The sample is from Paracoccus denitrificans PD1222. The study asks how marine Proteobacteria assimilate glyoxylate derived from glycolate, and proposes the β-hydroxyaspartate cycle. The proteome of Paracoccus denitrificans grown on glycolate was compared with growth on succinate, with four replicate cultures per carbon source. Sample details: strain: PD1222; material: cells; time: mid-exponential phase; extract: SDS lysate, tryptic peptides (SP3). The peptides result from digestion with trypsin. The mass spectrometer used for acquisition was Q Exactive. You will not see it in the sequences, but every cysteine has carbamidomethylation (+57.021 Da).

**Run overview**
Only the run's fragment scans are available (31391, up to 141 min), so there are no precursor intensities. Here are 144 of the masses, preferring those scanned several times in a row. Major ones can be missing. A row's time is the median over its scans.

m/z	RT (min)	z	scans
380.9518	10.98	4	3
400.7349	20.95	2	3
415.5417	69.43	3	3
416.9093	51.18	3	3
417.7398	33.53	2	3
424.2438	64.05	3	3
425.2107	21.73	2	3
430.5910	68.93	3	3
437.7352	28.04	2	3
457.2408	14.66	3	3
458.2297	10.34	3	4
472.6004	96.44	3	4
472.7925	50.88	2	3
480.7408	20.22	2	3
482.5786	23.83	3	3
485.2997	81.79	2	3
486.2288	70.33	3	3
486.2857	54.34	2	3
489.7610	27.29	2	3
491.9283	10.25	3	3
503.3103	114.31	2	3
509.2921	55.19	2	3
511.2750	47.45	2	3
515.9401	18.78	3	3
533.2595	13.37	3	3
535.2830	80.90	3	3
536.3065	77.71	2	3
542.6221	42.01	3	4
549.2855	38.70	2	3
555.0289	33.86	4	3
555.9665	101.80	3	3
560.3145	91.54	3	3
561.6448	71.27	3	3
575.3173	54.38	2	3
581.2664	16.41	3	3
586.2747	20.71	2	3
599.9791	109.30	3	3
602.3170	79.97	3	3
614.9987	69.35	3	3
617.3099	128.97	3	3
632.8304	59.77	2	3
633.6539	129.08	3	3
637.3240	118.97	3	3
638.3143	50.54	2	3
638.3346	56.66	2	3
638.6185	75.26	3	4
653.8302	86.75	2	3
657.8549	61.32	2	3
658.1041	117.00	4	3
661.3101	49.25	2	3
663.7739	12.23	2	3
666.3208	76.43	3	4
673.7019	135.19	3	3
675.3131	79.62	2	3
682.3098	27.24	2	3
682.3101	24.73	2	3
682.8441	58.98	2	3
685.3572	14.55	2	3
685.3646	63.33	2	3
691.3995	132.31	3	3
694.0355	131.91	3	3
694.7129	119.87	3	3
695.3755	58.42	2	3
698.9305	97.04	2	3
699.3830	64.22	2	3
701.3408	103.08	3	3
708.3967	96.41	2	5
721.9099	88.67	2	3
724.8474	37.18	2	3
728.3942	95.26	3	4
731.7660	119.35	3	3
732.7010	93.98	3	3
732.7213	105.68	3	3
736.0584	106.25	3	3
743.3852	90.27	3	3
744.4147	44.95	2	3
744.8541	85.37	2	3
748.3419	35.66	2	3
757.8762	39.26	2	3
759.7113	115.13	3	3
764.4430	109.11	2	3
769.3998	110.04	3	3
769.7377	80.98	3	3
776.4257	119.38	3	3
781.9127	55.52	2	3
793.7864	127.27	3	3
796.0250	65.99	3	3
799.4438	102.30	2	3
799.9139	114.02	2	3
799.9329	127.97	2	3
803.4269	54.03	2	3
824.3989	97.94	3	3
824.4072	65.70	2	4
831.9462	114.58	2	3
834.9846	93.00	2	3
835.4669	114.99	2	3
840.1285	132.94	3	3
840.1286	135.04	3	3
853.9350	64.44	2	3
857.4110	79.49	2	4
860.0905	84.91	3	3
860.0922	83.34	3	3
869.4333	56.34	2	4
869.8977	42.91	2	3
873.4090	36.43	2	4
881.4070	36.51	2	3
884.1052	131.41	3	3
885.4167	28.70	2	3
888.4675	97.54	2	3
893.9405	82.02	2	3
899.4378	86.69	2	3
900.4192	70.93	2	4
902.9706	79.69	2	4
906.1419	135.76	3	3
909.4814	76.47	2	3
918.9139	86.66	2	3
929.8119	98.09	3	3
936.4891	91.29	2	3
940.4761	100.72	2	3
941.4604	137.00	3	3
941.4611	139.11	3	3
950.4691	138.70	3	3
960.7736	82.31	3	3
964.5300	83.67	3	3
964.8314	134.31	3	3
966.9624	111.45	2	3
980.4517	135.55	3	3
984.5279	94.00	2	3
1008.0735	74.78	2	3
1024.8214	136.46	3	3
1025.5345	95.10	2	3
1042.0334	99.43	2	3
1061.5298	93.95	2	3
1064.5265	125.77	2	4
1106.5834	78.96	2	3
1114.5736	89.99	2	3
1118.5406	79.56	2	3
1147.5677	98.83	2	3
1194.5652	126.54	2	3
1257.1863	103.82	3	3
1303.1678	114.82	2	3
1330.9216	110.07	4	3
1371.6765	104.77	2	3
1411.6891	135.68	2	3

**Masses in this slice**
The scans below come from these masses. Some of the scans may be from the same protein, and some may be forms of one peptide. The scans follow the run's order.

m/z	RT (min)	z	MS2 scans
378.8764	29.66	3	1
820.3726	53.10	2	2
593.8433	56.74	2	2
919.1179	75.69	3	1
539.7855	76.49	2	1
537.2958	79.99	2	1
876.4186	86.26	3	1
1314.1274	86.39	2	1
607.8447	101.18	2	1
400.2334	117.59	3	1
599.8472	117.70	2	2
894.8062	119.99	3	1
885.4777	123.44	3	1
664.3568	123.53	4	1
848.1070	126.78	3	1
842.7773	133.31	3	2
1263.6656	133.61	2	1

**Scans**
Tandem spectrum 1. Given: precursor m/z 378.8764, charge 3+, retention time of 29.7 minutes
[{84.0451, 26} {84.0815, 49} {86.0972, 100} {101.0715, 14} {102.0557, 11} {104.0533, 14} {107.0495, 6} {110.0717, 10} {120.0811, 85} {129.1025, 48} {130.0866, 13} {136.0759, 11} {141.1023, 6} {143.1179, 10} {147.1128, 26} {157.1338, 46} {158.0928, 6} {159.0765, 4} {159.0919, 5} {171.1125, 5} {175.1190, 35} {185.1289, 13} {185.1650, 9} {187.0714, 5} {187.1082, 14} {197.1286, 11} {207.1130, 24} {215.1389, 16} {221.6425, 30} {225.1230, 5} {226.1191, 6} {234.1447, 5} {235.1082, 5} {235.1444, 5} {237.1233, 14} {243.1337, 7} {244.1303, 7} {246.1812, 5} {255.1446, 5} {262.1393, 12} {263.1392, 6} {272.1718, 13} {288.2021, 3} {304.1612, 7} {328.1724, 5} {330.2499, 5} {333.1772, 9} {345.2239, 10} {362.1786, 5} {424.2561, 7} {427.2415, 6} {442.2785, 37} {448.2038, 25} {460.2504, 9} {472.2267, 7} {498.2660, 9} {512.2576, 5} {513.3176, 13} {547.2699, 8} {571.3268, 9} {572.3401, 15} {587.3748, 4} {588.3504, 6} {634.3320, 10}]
Peak assignments: 147.1128: y1 +K | 262.1393: y2 +D | 333.1772: y3 +A | 448.2038: y4 +D | 547.2699: y5 +V | 588.3504: b5 | 129.1025: y1-18 | 130.0866: y1-17 | 244.1303: y2-18 | 424.2561: b4-17 | 571.3268: b5-17 | 84.0451: imm. Q-17 | 84.0815: imm. K-17 | 86.0972: imm. L/I | 101.0715: imm. Q | 120.0811: imm. F
Proposed peptide: KALQFVDADK (confidence 99%)

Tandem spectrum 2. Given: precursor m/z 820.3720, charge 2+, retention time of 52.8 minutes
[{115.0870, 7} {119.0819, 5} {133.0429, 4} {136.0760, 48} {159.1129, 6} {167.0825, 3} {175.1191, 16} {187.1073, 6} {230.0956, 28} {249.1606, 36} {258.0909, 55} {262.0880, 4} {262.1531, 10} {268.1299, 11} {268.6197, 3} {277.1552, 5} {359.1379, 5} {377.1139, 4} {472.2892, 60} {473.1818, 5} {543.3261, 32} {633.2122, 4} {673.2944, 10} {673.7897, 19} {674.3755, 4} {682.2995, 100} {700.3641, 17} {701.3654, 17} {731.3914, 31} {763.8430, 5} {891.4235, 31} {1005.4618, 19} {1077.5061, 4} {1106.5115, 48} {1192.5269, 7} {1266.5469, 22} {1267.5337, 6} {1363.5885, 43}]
Peak assignments: 175.1191: y1 +R | 262.1531: y2 +S | 472.2892: y4 +PL | 543.3261: y5 +A | 674.3755: y6 +M | 731.3914: y7 +G | 891.4235: y8 +C | 1005.4618: y9 +N | 1106.5115: y10 +T | 1266.5469: y11 +C | 1363.5885: y12 +P | 682.2995: y12^2 | 763.8430: y13^2 +Y | 277.1552: b2 +LY | 673.2944: y12-18^2 | 673.7897: y12-17^2 | 249.1606: a2 | 230.0956: PC-28 internal | 258.0909: PC internal | 262.0880: CT internal | 359.1379: PCT internal | 473.1818: PCTN internal | 633.2122: PCTNC internal | 133.0429: imm. C(cam) | 136.0760: imm. Y
Proposed peptide: LYPCTNCGMAPLSR (confidence 99%)

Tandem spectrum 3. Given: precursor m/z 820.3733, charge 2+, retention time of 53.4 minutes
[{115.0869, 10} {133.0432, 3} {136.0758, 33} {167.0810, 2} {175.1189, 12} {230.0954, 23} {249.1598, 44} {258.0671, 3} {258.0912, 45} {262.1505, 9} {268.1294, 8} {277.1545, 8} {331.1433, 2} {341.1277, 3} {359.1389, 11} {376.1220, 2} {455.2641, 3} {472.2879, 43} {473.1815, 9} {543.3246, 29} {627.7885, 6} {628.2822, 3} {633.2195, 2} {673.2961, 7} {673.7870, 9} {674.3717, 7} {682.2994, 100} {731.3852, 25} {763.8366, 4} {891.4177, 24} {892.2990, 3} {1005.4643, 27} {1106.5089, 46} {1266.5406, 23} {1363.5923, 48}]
The same precursor as scan 2. The peaks in common include that scan's y7, y8, y9, y10, y11, y12, y12^2 and y13^2.
Peak assignments: 175.1189: y1 +R | 262.1505: y2 +S | 472.2879: y4 +PL | 543.3246: y5 +A | 674.3717: y6 +M | 731.3852: y7 +G | 891.4177: y8 +C | 1005.4643: y9 +N | 1106.5089: y10 +T | 1266.5406: y11 +C | 1363.5923: y12 +P | 682.2994: y12^2 | 763.8366: y13^2 +Y | 277.1545: b2 +LY | 455.2641: y4-17 | 673.2961: y12-18^2 | 673.7870: y12-17^2 | 249.1598: a2 | 230.0954: PC-28 internal | 258.0912: PC internal | 341.1277: PCT-18 internal | 359.1389: PCT internal | 473.1815: PCTN internal | 133.0432: imm. C(cam) | 136.0758: imm. Y
Proposed peptide: LYPCTNCGMAPLSR (confidence 99%)

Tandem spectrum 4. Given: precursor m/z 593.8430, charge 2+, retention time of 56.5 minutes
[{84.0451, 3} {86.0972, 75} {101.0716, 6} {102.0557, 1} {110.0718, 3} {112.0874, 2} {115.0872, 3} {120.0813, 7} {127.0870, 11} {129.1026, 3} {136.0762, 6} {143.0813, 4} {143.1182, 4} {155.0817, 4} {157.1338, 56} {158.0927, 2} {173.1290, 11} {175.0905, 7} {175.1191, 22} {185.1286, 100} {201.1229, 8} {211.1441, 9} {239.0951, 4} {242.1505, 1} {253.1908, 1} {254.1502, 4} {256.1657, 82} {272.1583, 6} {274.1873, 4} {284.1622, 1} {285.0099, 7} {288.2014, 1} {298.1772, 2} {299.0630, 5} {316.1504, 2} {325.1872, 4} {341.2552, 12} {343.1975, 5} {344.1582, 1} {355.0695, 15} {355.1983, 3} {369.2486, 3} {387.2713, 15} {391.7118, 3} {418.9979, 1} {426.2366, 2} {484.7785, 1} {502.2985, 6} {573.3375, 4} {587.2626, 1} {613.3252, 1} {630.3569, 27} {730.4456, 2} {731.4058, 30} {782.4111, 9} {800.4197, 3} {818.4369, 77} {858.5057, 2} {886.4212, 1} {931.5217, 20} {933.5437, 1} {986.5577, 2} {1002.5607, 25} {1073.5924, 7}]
Peak assignments: 175.1191: y1 +R | 274.1873: y2 +V | 387.2713: y3 +I | 502.2985: y4 +D | 573.3375: y5 +A | 630.3569: y6 +G | 731.4058: y7 +T | 818.4369: y8 +S | 931.5217: y9 +L | 1002.5607: y10 +A | 1073.5924: y11 +A | 185.1286: b2 +LA | 256.1657: b3 +A | 369.2486: b4 +L | 800.4197: b9 | 158.0927: y1-17 | 613.3252: y6-17 | 782.4111: b9-18 | 157.1338: a2 | 341.2552: a4 | 115.0872: AA-28 internal | 143.0813: AA internal | 173.1290: LS-28 internal | 201.1229: LS internal | 254.1502: ALS-18 internal | 272.1583: ALS internal | 343.1975: AALS internal | 86.0972: imm. L/I | 112.0874: imm. R-17
Proposed peptide: LAALSTGADIVR (confidence 99%)

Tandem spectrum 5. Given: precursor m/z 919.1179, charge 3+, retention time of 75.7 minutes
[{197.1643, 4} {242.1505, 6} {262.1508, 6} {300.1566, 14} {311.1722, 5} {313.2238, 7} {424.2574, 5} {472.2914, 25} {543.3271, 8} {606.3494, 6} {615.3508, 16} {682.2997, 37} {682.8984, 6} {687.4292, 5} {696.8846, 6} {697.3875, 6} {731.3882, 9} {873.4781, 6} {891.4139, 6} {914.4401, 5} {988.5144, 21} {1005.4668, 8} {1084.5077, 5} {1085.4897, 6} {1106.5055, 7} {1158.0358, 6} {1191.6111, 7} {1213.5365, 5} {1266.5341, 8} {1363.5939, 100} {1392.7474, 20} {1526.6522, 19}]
Compared with scan 3, the neutral mass is about 1115.60 Da heavier. Shared peaks include scan 3's y5, y7, y8, y9, y10, y11, y12 and y12^2. Moved by the same mass: scan 3's b2 to 1392.7474 (b12 here).
Peak assignments: 262.1508: y2 +SR | 472.2914: y4 +PL | 543.3271: y5 +A | 731.3882: y7 +GM | 891.4139: y8 +C | 1005.4668: y9 +N | 1106.5055: y10 +T | 1266.5341: y11 +C | 1363.5939: y12 +P | 682.2997: y12^2 | 1526.6522: y13 +Y | 1084.5077: y19^2 | 1158.0358: y20^2 +F | 313.2238: b3 +KAL | 687.4292: b6 +QFV | 873.4781: b8 +DA | 988.5144: b9 +D | 615.3508: b11^2 +KL | 1392.7474: b12 +Y | 696.8846: b12^2 | 1213.5365: y21-17^2 | 424.2574: b4-17 | 606.3494: b11-18^2 | 242.1505: LQ internal | 697.3875: b12^2 iso1
Proposed peptide: KALQFVDADKLYPCTNCGMAPLSR (confidence 99%)

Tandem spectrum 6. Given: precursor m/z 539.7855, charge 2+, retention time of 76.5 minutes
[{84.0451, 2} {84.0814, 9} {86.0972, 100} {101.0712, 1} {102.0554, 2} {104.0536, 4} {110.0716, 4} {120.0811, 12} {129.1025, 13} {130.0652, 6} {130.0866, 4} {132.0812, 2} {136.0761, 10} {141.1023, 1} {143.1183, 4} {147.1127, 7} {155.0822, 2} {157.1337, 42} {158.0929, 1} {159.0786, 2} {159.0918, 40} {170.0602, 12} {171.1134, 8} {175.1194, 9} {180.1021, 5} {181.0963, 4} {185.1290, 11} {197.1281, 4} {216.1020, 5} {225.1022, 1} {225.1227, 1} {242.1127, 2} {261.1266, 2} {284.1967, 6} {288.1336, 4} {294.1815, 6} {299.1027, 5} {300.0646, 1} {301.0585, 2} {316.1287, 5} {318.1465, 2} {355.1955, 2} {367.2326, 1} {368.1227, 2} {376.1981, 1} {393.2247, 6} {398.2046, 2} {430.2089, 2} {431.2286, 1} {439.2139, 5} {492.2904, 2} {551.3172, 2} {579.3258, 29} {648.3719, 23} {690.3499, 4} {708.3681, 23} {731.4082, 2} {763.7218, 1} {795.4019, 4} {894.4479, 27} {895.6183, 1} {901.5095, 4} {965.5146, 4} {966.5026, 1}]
Peak assignments: 175.1194: y1 +R | 393.2247: y3 +AF | 492.2904: y4 +V | 579.3258: y5 +S | 708.3681: y6 +E | 894.4479: y7 +W | 185.1290: b2 +AI | 158.0929: y1-17 | 376.1981: y3-17 | 439.2139: y7-17^2 | 157.1337: a2 | 288.1336: WE-28 internal | 316.1287: WE internal | 84.0451: imm. E-18 | 86.0972: imm. L/I | 102.0554: imm. E | 120.0811: imm. F | 159.0918: imm. W
Proposed peptide: AIWESVAFR (confidence 99%)
Looks chimeric with: IGIM[+15.9949]PGSIFK [z=2] - 147.1127: y1 | 171.1134: b2 | 284.1967: b3 | 294.1815: y2 | 551.3172: y5 | 648.3719: y6 | 965.5146: y9

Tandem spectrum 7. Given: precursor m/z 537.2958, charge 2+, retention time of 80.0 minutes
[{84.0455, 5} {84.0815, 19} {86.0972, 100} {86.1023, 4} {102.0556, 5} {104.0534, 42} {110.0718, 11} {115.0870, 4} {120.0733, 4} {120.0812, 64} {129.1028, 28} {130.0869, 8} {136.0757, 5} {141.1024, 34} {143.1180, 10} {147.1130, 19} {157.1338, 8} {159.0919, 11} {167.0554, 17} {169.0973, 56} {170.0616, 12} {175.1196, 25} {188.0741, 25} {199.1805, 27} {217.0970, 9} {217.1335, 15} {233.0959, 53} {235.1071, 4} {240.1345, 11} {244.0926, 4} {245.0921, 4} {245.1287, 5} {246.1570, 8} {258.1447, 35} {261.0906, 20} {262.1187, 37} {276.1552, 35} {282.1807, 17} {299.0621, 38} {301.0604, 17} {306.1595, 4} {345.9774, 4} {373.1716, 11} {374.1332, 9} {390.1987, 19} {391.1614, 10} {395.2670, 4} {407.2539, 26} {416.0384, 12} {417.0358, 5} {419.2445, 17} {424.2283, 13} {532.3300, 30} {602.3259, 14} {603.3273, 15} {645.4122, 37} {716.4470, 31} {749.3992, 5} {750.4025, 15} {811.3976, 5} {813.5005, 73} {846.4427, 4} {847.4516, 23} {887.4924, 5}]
Peak assignments: 175.1196: y1 +R | 306.1595: y2 +M | 419.2445: y3 +L | 532.3300: y4 +I | 645.4122: y5 +I | 716.4470: y6 +A | 813.5005: y7 +P | 407.2539: y7^2 | 261.0906: b2 +ME | 233.0959: a2 | 282.1807: PAI internal | 395.2670: PAII internal | 84.0455: imm. E-18 | 86.0972: imm. L/I | 102.0556: imm. E | 104.0534: imm. M
Proposed peptide: MEPAIILMR (confidence 90%)

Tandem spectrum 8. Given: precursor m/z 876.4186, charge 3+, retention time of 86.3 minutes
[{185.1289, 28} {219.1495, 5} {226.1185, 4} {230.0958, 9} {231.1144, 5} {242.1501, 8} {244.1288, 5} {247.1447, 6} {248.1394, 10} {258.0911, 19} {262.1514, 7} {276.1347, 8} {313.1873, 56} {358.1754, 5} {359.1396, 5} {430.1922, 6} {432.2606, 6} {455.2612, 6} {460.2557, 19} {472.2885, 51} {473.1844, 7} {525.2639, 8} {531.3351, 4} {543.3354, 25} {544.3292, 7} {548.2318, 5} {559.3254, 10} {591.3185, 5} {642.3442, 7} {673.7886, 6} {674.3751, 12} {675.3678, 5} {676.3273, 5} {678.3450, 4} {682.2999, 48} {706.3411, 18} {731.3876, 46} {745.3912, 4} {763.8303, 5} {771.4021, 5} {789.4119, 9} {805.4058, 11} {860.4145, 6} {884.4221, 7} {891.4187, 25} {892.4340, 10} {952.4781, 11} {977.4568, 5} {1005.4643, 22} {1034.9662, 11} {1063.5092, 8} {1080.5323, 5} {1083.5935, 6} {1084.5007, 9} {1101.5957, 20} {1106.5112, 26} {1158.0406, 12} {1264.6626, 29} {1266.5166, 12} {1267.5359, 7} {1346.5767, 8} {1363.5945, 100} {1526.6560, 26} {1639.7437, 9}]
Compared with scan 5, this peptide measures about 128.10 Da lighter. The peaks in common include that scan's y8, y9, y10, y12, y12^2, y13, y19^2 and y20^2. Moved by the same mass: scan 5's b3 to 185.1289 (b2 here), b6 to 559.3254 (b5 here), b8 to 745.3912 (b7 here), b9 to 860.4145 (b8 here), b12 to 1264.6626 (b11 here).
Peak assignments: 262.1514: y2 +SR | 472.2885: y4 +PL | 731.3876: y7 +GMA | 891.4187: y8 +C | 1005.4643: y9 +N | 1106.5112: y10 +T | 1363.5945: y12 +PC | 682.2999: y12^2 | 1526.6560: y13 +Y | 763.8303: y13^2 | 1639.7437: y14 +L | 884.4221: y15^2 +K | 1034.9662: y18^2 +DAD | 1084.5007: y19^2 +V | 1158.0406: y20^2 +F | 185.1289: b2 +AL | 313.1873: b3 +Q | 460.2557: b4 +F | 559.3254: b5 +V | 745.3912: b7 +DA | 860.4145: b8 +D | 1101.5957: b10 +KL | 1264.6626: b11 +Y | 455.2612: y4-17 | 1346.5767: y12-17 | 673.7886: y12-17^2 | 1083.5935: b10-18 | 432.2606: a4 | 219.1495: FV-28 internal | 230.0958: PC-28 internal | 242.1501: LQ internal | 244.1288: DK internal | 247.1447: FV internal | 248.1394: QF-28 internal | 258.0911: PC internal | 276.1347: QF internal | 359.1396: PCT internal | 430.1922: DADK internal | 473.1844: PCTN internal
Proposed peptide: ALQFVDADKLYPCTNCGMAPLSR (confidence 99%)

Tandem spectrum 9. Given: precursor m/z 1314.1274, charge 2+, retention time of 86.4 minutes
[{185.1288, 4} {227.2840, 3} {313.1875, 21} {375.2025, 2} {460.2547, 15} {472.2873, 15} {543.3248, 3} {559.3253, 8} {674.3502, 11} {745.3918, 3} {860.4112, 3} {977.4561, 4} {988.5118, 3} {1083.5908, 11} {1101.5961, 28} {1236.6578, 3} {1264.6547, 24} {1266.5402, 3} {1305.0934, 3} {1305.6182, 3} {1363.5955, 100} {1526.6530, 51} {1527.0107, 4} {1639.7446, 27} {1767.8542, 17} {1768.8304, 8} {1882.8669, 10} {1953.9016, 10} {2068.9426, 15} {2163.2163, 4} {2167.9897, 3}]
Same neutral mass as scan 8, in a different charge state and at about the same time. The peaks in common include scan 8's b7, b8, b10, b11, y4, y12, y13 and y14.
Peak assignments: 472.2873: y4 | 543.3248: y5 +A | 1266.5402: y11 | 1363.5955: y12 +P | 1526.6530: y13 +Y | 1639.7446: y14 +L | 1767.8542: y15 +K | 1882.8669: y16 +D | 2068.9426: y18 +DA | 2167.9897: y19 +V | 185.1288: b2 +AL | 313.1875: b3 +Q | 460.2547: b4 +F | 559.3253: b5 +V | 674.3502: b6 +D | 745.3918: b7 +A | 860.4112: b8 +D | 988.5118: b9 +K | 1101.5961: b10 +L | 1264.6547: b11 +Y | 1953.9016: b17 | 977.4561: b17^2 | 1083.5908: b10-18 | 1236.6578: a11 | 1305.6182: precursor-17^2 | 375.2025: QFV internal
Proposed peptide: ALQFVDADKLYPCTNCGMAPLSR (confidence 99%)

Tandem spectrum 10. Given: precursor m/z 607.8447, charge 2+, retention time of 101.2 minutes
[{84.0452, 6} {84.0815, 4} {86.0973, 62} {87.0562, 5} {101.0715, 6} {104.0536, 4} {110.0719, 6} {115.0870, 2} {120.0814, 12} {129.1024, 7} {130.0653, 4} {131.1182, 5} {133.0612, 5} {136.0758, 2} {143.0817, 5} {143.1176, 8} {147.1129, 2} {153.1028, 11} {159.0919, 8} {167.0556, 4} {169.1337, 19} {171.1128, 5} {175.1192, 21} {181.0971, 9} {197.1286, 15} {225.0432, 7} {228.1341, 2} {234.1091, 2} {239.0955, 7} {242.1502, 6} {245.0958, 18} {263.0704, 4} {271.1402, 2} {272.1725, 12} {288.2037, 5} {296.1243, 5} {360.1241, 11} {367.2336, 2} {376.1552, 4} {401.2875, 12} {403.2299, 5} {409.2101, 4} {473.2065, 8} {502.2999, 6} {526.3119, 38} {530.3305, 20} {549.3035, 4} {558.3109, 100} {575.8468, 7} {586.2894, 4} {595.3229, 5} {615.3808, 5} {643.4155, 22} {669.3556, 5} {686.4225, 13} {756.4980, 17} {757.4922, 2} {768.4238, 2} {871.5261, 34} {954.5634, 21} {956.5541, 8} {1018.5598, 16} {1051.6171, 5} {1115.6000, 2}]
Peak assignments: 175.1192: y1 +R | 288.2037: y2 +L | 401.2875: y3 +L | 530.3305: y4 +E | 643.4155: y5 +I | 756.4980: y6 +L | 871.5261: y7 +D | 1018.5598: y8 +M[+15.9949] | 558.3109: y9^2 +P | 197.1286: b2 +VP | 954.5634: y8-64 | 1051.6171: y9-64 | 526.3119: y9-64^2 | 549.3035: y9-18^2 | 169.1337: a2 | 575.8468: precursor-64^2 | 245.0958: PM[+15.9949] internal | 263.0704: M[+15.9949]D internal | 360.1241: PM[+15.9949]D internal | 376.1552: M[+15.9949]DL internal | 473.2065: PM[+15.9949]DL internal | 586.2894: PM[+15.9949]DLI internal | 84.0452: imm. E-18 | 86.0973: imm. L/I | 104.0536: imm. M
Proposed peptide: VPM[+15.9949]DLIELLR (confidence 99%)

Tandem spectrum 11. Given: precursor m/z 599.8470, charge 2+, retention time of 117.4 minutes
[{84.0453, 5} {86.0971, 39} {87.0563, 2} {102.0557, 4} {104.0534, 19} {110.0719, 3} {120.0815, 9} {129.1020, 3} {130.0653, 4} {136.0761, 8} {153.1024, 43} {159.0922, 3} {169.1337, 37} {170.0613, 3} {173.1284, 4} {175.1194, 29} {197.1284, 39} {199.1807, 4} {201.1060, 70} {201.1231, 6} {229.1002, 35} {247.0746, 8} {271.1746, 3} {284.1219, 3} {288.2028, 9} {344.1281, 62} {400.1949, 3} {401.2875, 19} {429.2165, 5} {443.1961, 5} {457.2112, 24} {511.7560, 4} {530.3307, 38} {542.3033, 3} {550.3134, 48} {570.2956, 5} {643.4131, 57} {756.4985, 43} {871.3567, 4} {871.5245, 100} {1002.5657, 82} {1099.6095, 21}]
Relative to scan 10, the neutral mass is about 16.00 Da lighter. Recurring here: scan 10's b2, y1, y2, y3, y4, y5, y6 and y7. Moved by the same mass, divided by the ion's charge: that scan's y8 to 1002.5657, y9^2 to 550.3134.
Peak assignments: 175.1194: y1 +R | 288.2028: y2 +L | 401.2875: y3 +L | 530.3307: y4 +E | 643.4131: y5 +I | 756.4985: y6 +L | 871.5245: y7 +D | 1002.5657: y8 +M | 1099.6095: y9 +P | 550.3134: y9^2 | 197.1284: b2 +VP | 443.1961: b4 +MD | 271.1746: y2-17 | 169.1337: a2 | 201.1060: PM-28 internal | 229.1002: PM internal | 247.0746: MD internal | 344.1281: PMD internal | 457.2112: PMDL internal | 570.2956: PMDLI internal | 84.0453: imm. E-18 | 86.0971: imm. L/I | 102.0557: imm. E | 104.0534: imm. M
Proposed peptide: VPMDLIELLR (confidence 99%)

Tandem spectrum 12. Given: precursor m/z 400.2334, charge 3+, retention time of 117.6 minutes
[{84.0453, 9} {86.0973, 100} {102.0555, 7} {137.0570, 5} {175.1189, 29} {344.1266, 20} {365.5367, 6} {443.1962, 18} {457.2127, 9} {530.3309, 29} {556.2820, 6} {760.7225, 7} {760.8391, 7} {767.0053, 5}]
Same neutral mass as scan 11, at another charge and at about the same time. Shared peaks include scan 11's b4, y1 and y4.
Peak assignments: 175.1189: y1 +R | 530.3309: y4 +ELL | 443.1962: b4 | 556.2820: b5 +L | 344.1266: PMD internal | 457.2127: PMDL internal | 84.0453: imm. E-18 | 86.0973: imm. L/I | 102.0555: imm. E
Proposed peptide: VPMDLIELLR (confidence 90%)

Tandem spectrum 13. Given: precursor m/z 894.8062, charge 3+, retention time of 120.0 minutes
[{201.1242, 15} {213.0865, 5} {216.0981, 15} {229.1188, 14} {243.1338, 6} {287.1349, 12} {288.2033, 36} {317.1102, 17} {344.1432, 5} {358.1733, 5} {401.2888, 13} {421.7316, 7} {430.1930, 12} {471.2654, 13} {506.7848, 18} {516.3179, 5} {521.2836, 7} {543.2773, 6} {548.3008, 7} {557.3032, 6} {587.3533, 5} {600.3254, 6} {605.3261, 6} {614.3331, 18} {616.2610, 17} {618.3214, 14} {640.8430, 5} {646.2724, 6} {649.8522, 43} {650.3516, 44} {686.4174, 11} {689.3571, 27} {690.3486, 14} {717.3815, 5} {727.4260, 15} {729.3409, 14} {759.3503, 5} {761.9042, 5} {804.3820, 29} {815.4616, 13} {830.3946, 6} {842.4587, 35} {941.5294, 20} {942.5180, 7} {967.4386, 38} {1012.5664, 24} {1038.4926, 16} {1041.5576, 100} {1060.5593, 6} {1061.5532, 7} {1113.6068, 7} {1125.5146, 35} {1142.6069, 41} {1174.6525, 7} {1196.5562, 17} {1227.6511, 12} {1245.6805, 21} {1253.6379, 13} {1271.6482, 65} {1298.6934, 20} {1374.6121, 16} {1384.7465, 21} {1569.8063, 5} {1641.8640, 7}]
Peak assignments: 288.2033: y2 +LR | 401.2888: y3 +I | 516.3179: y4 +D | 587.3533: y5 +A | 686.4174: y6 +V | 815.4616: y7 +E | 1041.5576: y9 +PE | 521.2836: y9^2 | 1142.6069: y10 +T | 1271.6482: y11 +E | 1384.7465: y12 +I | 1569.8063: y14 +NA | 614.3331: b6 | 727.4260: b7 +I | 842.4587: b8 +D | 421.7316: b8^2 | 941.5294: b9 +V | 471.2654: b9^2 | 1012.5664: b10 +A | 506.7848: b10^2 | 1113.6068: b11 +T | 557.3032: b11^2 | 1227.6511: b12 +N | 1298.6934: b13 +A | 649.8522: b13^2 | 1641.8640: b16 +IET | 1253.6379: y11-18 | 1061.5532: y20-18^2 | 548.3008: b11-18^2 | 605.3261: b12-18^2 | 640.8430: b13-18^2 | 761.9042: b15-18^2 | 201.1242: ID-28 internal | 216.0981: TN internal | 229.1188: ID internal | 243.1338: IE internal | 287.1349: ATN internal | 358.1733: ATNA internal | 650.3516: b13^2 iso1
Proposed peptide: RVMVGAIDVATNAIETPEEVADILR (confidence 99%)
Looks chimeric with: DSGGIDALSSQIDDLASAYDASQDLR [z=3] - 317.1102: b4 | 430.1930: b5 | 616.2610: b7 | 618.3214: y5 | 689.3571: y6 | 729.3409: b8 | 804.3820: y7 | 1038.4926: y9 | 1125.5146: y10 | 1196.5562: y11 | 1374.6121: b14

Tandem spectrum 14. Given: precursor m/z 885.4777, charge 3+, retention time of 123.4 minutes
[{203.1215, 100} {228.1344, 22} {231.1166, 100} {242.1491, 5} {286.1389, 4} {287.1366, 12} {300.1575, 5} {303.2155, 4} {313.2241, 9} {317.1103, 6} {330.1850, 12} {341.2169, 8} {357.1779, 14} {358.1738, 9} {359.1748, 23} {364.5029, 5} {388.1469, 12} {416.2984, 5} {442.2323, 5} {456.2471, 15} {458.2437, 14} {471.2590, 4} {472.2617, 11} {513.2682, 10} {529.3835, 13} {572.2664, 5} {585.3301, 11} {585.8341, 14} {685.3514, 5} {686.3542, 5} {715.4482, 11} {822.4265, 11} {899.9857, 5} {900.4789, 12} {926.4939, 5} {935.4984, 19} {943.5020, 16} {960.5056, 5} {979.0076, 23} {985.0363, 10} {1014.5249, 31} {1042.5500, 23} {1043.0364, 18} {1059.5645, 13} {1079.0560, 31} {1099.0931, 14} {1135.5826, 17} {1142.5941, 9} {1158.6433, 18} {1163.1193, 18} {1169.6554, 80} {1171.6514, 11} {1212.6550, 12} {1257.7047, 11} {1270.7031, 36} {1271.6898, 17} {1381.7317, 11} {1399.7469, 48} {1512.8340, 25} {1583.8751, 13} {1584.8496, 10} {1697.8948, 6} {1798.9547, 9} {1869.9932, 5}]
Peak assignments: 303.2155: y2 +RK | 416.2984: y3 +L | 529.3835: y4 +I | 715.4482: y6 +AD | 1169.6554: y10 | 585.3301: y10^2 | 1270.7031: y11 +T | 1399.7469: y12 +E | 1512.8340: y13 +I | 1583.8751: y14 +A | 1798.9547: y16 +TN | 899.9857: y16^2 | 1869.9932: y17 +A | 935.4984: y17^2 | 985.0363: y18^2 +V | 1042.5500: y19^2 +D | 1099.0931: y20^2 +I | 1163.1193: y22^2 +GA | 1212.6550: y23^2 +V | 231.1166: b2 +VM | 330.1850: b3 +V | 458.2437: b5 +GA | 686.3542: b7 +ID | 1142.5941: b12 | 1381.7317: y12-18 | 926.4939: y17-18^2 | 203.1215: a2 | 228.1344: VGA internal | 242.1491: GAI internal | 286.1389: DVA internal | 287.1366: ATN internal | 300.1575: AID internal | 341.2169: VGAI internal | 357.1779: GAID internal | 358.1738: ATNA internal | 359.1748: MVGA internal | 585.8341: y10^2 iso1
Proposed peptide: VMVGAIDVATNAIETPEEVADILRK (confidence 99%)

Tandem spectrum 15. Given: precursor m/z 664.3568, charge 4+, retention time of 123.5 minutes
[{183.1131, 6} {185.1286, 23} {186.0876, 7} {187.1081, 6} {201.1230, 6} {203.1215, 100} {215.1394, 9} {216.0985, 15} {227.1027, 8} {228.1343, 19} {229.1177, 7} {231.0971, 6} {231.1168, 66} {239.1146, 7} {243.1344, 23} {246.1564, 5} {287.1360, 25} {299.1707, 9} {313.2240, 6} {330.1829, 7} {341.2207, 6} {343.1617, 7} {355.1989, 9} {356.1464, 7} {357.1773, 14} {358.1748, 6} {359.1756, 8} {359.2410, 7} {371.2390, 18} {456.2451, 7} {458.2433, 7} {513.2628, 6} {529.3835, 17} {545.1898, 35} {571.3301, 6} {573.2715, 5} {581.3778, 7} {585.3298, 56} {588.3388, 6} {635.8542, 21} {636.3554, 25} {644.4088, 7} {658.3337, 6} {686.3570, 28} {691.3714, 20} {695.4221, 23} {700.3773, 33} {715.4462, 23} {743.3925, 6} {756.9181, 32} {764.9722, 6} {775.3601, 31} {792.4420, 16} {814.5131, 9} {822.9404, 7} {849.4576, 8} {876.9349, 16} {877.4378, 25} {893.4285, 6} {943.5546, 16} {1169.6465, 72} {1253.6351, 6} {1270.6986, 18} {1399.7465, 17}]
Same neutral mass as scan 14, in a different charge state and at about the same time. Shared peaks include scan 14's b5, b7, y4, y6, y10, y10^2, y11 and y12.
Peak assignments: 529.3835: y4 | 644.4088: y5 +D | 715.4462: y6 +A | 814.5131: y7 +V | 943.5546: y8 +E | 1169.6465: y10 +PE | 585.3298: y10^2 | 1270.6986: y11 +T | 635.8542: y11^2 | 1399.7465: y12 +E | 700.3773: y12^2 | 756.9181: y13^2 +I | 792.4420: y14^2 +A | 849.4576: y15^2 +N | 231.1168: b2 +VM | 330.1829: b3 +V | 458.2433: b5 +GA | 571.3301: b6 +I | 686.3570: b7 +D | 691.3714: y12-18^2 | 203.1215: a2 | 185.1286: AI internal | 186.0876: NA internal | 201.1230: ID-28 internal | 215.1394: IE-28 internal | 216.0985: TN internal | 227.1027: PE internal | 228.1343: VGA internal | 229.1177: ID internal | 231.0971: ET internal | 243.1344: IE internal | 287.1360: ATN internal | 299.1707: NAI internal | 341.2207: VGAI internal | 356.1464: PEE internal | 357.1773: GAID internal | 358.1748: ATNA internal | 359.1756: MVGA internal | 636.3554: y11^2 iso1
Proposed peptide: VMVGAIDVATNAIETPEEVADILRK (confidence 99%)

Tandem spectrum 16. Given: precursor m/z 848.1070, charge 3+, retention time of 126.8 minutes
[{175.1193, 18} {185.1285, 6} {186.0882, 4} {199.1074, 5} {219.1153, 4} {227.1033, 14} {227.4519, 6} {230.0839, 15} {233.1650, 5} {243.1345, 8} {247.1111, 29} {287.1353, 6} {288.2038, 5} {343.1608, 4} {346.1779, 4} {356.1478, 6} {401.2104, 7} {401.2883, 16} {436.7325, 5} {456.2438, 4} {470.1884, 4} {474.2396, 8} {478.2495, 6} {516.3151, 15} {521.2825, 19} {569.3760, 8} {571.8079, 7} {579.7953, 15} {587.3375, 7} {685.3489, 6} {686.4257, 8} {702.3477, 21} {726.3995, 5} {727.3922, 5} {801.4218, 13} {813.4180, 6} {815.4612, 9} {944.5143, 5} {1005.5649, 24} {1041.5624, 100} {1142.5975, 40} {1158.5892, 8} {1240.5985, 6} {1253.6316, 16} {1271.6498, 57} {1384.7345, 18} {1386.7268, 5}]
Relative to scan 13, the neutral mass is about 140.10 Da lighter. The peaks in common include that scan's y3, y4, y6, y7, y9, y9^2, y10 and y12. Shifted by that mass: scan 13's b6 to 474.2396 (b5 here), b8 to 702.3477 (b7 here), b9 to 801.4218 (b8 here), b13 to 1158.5892 (b12 here).
Peak assignments: 175.1193: y1 +R | 288.2038: y2 +L | 401.2883: y3 +I | 516.3151: y4 +D | 686.4257: y6 +VA | 815.4612: y7 +E | 944.5143: y8 +E | 1041.5624: y9 +P | 521.2825: y9^2 | 1142.5975: y10 +T | 571.8079: y10^2 | 1384.7345: y12 +IE | 247.1111: b2 +VM[+15.9949] | 346.1779: b3 +V | 474.2396: b5 +GA | 702.3477: b7 +ID | 801.4218: b8 +V | 1158.5892: b12 | 1271.6498: b13 +I | 219.1153: a2 | 185.1285: AI internal | 186.0882: NA internal | 199.1074: TP internal | 227.1033: PE internal | 243.1345: IE internal | 287.1353: ATN internal | 356.1478: PEE internal
Proposed peptide: VM[+15.9949]VGAIDVATNAIETPEEVADILR (confidence 99%)

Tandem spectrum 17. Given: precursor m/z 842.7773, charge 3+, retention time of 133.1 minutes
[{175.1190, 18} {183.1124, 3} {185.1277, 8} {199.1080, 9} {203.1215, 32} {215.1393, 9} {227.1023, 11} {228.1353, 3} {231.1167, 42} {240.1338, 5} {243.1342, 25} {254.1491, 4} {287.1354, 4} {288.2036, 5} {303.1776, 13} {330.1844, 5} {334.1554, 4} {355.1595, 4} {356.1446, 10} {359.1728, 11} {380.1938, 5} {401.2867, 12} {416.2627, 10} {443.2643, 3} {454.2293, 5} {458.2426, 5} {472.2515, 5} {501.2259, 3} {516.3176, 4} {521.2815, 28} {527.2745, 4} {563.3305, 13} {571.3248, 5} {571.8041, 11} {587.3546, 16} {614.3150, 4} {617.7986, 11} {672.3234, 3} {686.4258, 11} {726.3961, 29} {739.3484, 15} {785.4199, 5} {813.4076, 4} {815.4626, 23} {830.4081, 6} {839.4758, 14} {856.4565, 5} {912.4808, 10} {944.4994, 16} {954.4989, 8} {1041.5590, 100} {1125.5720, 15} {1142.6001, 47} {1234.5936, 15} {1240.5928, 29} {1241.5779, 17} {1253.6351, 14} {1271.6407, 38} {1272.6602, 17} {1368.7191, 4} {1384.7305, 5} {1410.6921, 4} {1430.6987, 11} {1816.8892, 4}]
Against scan 16, this peptide measures about 15.99 Da lighter. Recurring here: scan 16's y3, y4, y6, y7, y8, y9, y9^2 and y10^2. Moved by the same mass: scan 16's b2 to 231.1167, b3 to 330.1844, b5 to 458.2426, b8 to 785.4199, b12 to 1142.6001.
Peak assignments: 175.1190: y1 +R | 288.2036: y2 +L | 401.2867: y3 +I | 516.3176: y4 +D | 587.3546: y5 +A | 686.4258: y6 +V | 815.4626: y7 +E | 944.4994: y8 +E | 1041.5590: y9 +P | 521.2815: y9^2 | 571.8041: y10^2 +T | 1271.6407: y11 +E | 231.1167: b2 +VM | 330.1844: b3 +V | 458.2426: b5 +GA | 571.3248: b6 +I | 785.4199: b8 +DV | 856.4565: b9 +A | 1142.6001: b12 +TNA | 1384.7305: b14 +IE | 1253.6351: y11-18 | 912.4808: y17-17^2 | 1125.5720: b12-17 | 203.1215: a2 | 185.1277: AI internal | 199.1080: TP internal | 215.1393: IE-28 internal | 227.1023: PE internal | 228.1353: VGA internal | 243.1342: IE internal | 287.1354: ATN internal | 356.1446: PEE internal | 359.1728: MVGA internal
Proposed peptide: VMVGAIDVATNAIETPEEVADILR (confidence 99%)

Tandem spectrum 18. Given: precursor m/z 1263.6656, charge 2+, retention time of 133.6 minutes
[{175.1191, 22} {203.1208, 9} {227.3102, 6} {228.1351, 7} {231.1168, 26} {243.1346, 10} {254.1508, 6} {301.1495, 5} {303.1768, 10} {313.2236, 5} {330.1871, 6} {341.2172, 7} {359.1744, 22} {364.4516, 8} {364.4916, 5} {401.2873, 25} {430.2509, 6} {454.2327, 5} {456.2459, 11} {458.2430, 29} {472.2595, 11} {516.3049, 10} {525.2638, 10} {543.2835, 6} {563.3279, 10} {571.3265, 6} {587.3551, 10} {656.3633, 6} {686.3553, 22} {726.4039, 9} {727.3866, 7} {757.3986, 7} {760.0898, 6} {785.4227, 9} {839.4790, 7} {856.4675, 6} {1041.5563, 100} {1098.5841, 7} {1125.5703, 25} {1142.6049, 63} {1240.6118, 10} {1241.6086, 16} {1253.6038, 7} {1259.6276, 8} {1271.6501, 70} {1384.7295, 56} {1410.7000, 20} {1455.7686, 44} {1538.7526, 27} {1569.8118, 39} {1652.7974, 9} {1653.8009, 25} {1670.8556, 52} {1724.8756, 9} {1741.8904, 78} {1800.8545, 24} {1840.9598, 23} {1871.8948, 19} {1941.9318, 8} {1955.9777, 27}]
Same neutral mass as scan 17, at another charge. Recurring here: that scan's b12, b14, y1, y3, y4, y5, y9 and y11.
Peak assignments: 175.1191: y1 +R | 401.2873: y3 +IL | 516.3049: y4 +D | 587.3551: y5 +A | 1041.5563: y9 | 1271.6501: y11 +ET | 1455.7686: y13 +AI | 1569.8118: y14 +N | 1670.8556: y15 +T | 1741.8904: y16 +A | 1840.9598: y17 +V | 1955.9777: y18 +D | 231.1168: b2 +VM | 330.1871: b3 +V | 458.2430: b5 +GA | 571.3265: b6 +I | 686.3553: b7 +D | 785.4227: b8 +V | 856.4675: b9 +A | 1142.6049: b12 +TNA | 1384.7295: b14 +IE | 1724.8756: y16-17 | 1125.5703: b12-17 | 203.1208: a2 | 430.2509: a5 | 228.1351: VGA internal | 243.1346: IE internal | 341.2172: VGAI internal | 359.1744: MVGA internal
Proposed peptide: VMVGAIDVATNAIETPEEVADILR (confidence 99%)

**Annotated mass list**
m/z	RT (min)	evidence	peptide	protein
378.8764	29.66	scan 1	KALQFVDADK	Methionine synthase (B12-independent) (A1B1R3)
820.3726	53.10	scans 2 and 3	LYPCTNCGMAPLSR	Methionine synthase (B12-independent) (A1B1R3)
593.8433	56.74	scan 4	LAALSTGADIVR	Methionine synthase (B12-independent) (A1B1R3)
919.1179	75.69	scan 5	KALQFVDADKLYPCTNCGMAPLSR	Methionine synthase (B12-independent) (A1B1R3)
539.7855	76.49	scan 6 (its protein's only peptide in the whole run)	AIWESVAFR	Lipoprotein (A1BBJ3) (rests on one peptide)
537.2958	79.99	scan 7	MEPAIILMR	-
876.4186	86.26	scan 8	ALQFVDADKLYPCTNCGMAPLSR	Methionine synthase (B12-independent) (A1B1R3)
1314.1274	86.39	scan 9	ALQFVDADKLYPCTNCGMAPLSR	Methionine synthase (B12-independent) (A1B1R3)
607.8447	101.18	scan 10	VPM[+15.9949]DLIELLR	Methionine synthase (B12-independent) (A1B1R3)
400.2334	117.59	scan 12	VPMDLIELLR	Methionine synthase (B12-independent) (A1B1R3)
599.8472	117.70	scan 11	VPMDLIELLR	Methionine synthase (B12-independent) (A1B1R3)
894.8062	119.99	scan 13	RVMVGAIDVATNAIETPEEVADILR	Methionine synthase (B12-independent) (A1B1R3)
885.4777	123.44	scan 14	VMVGAIDVATNAIETPEEVADILRK	Methionine synthase (B12-independent) (A1B1R3)
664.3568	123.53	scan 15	VMVGAIDVATNAIETPEEVADILRK	Methionine synthase (B12-independent) (A1B1R3)
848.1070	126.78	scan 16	VM[+15.9949]VGAIDVATNAIETPEEVADILR	Methionine synthase (B12-independent) (A1B1R3)
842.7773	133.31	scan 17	VMVGAIDVATNAIETPEEVADILR	Methionine synthase (B12-independent) (A1B1R3)
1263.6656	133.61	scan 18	VMVGAIDVATNAIETPEEVADILR	Methionine synthase (B12-independent) (A1B1R3)

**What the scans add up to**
- Scans 1, 2, 3, 4, 5, 8, 9, 10, 11, 12, 13, 14, 15, 16, 17 and 18: 9 peptides of Methionine synthase (B12-independent) (Pden_1355, A1B1R3). These scans cover residues 259-268, 271-319 and 326-337 of its 345 residues.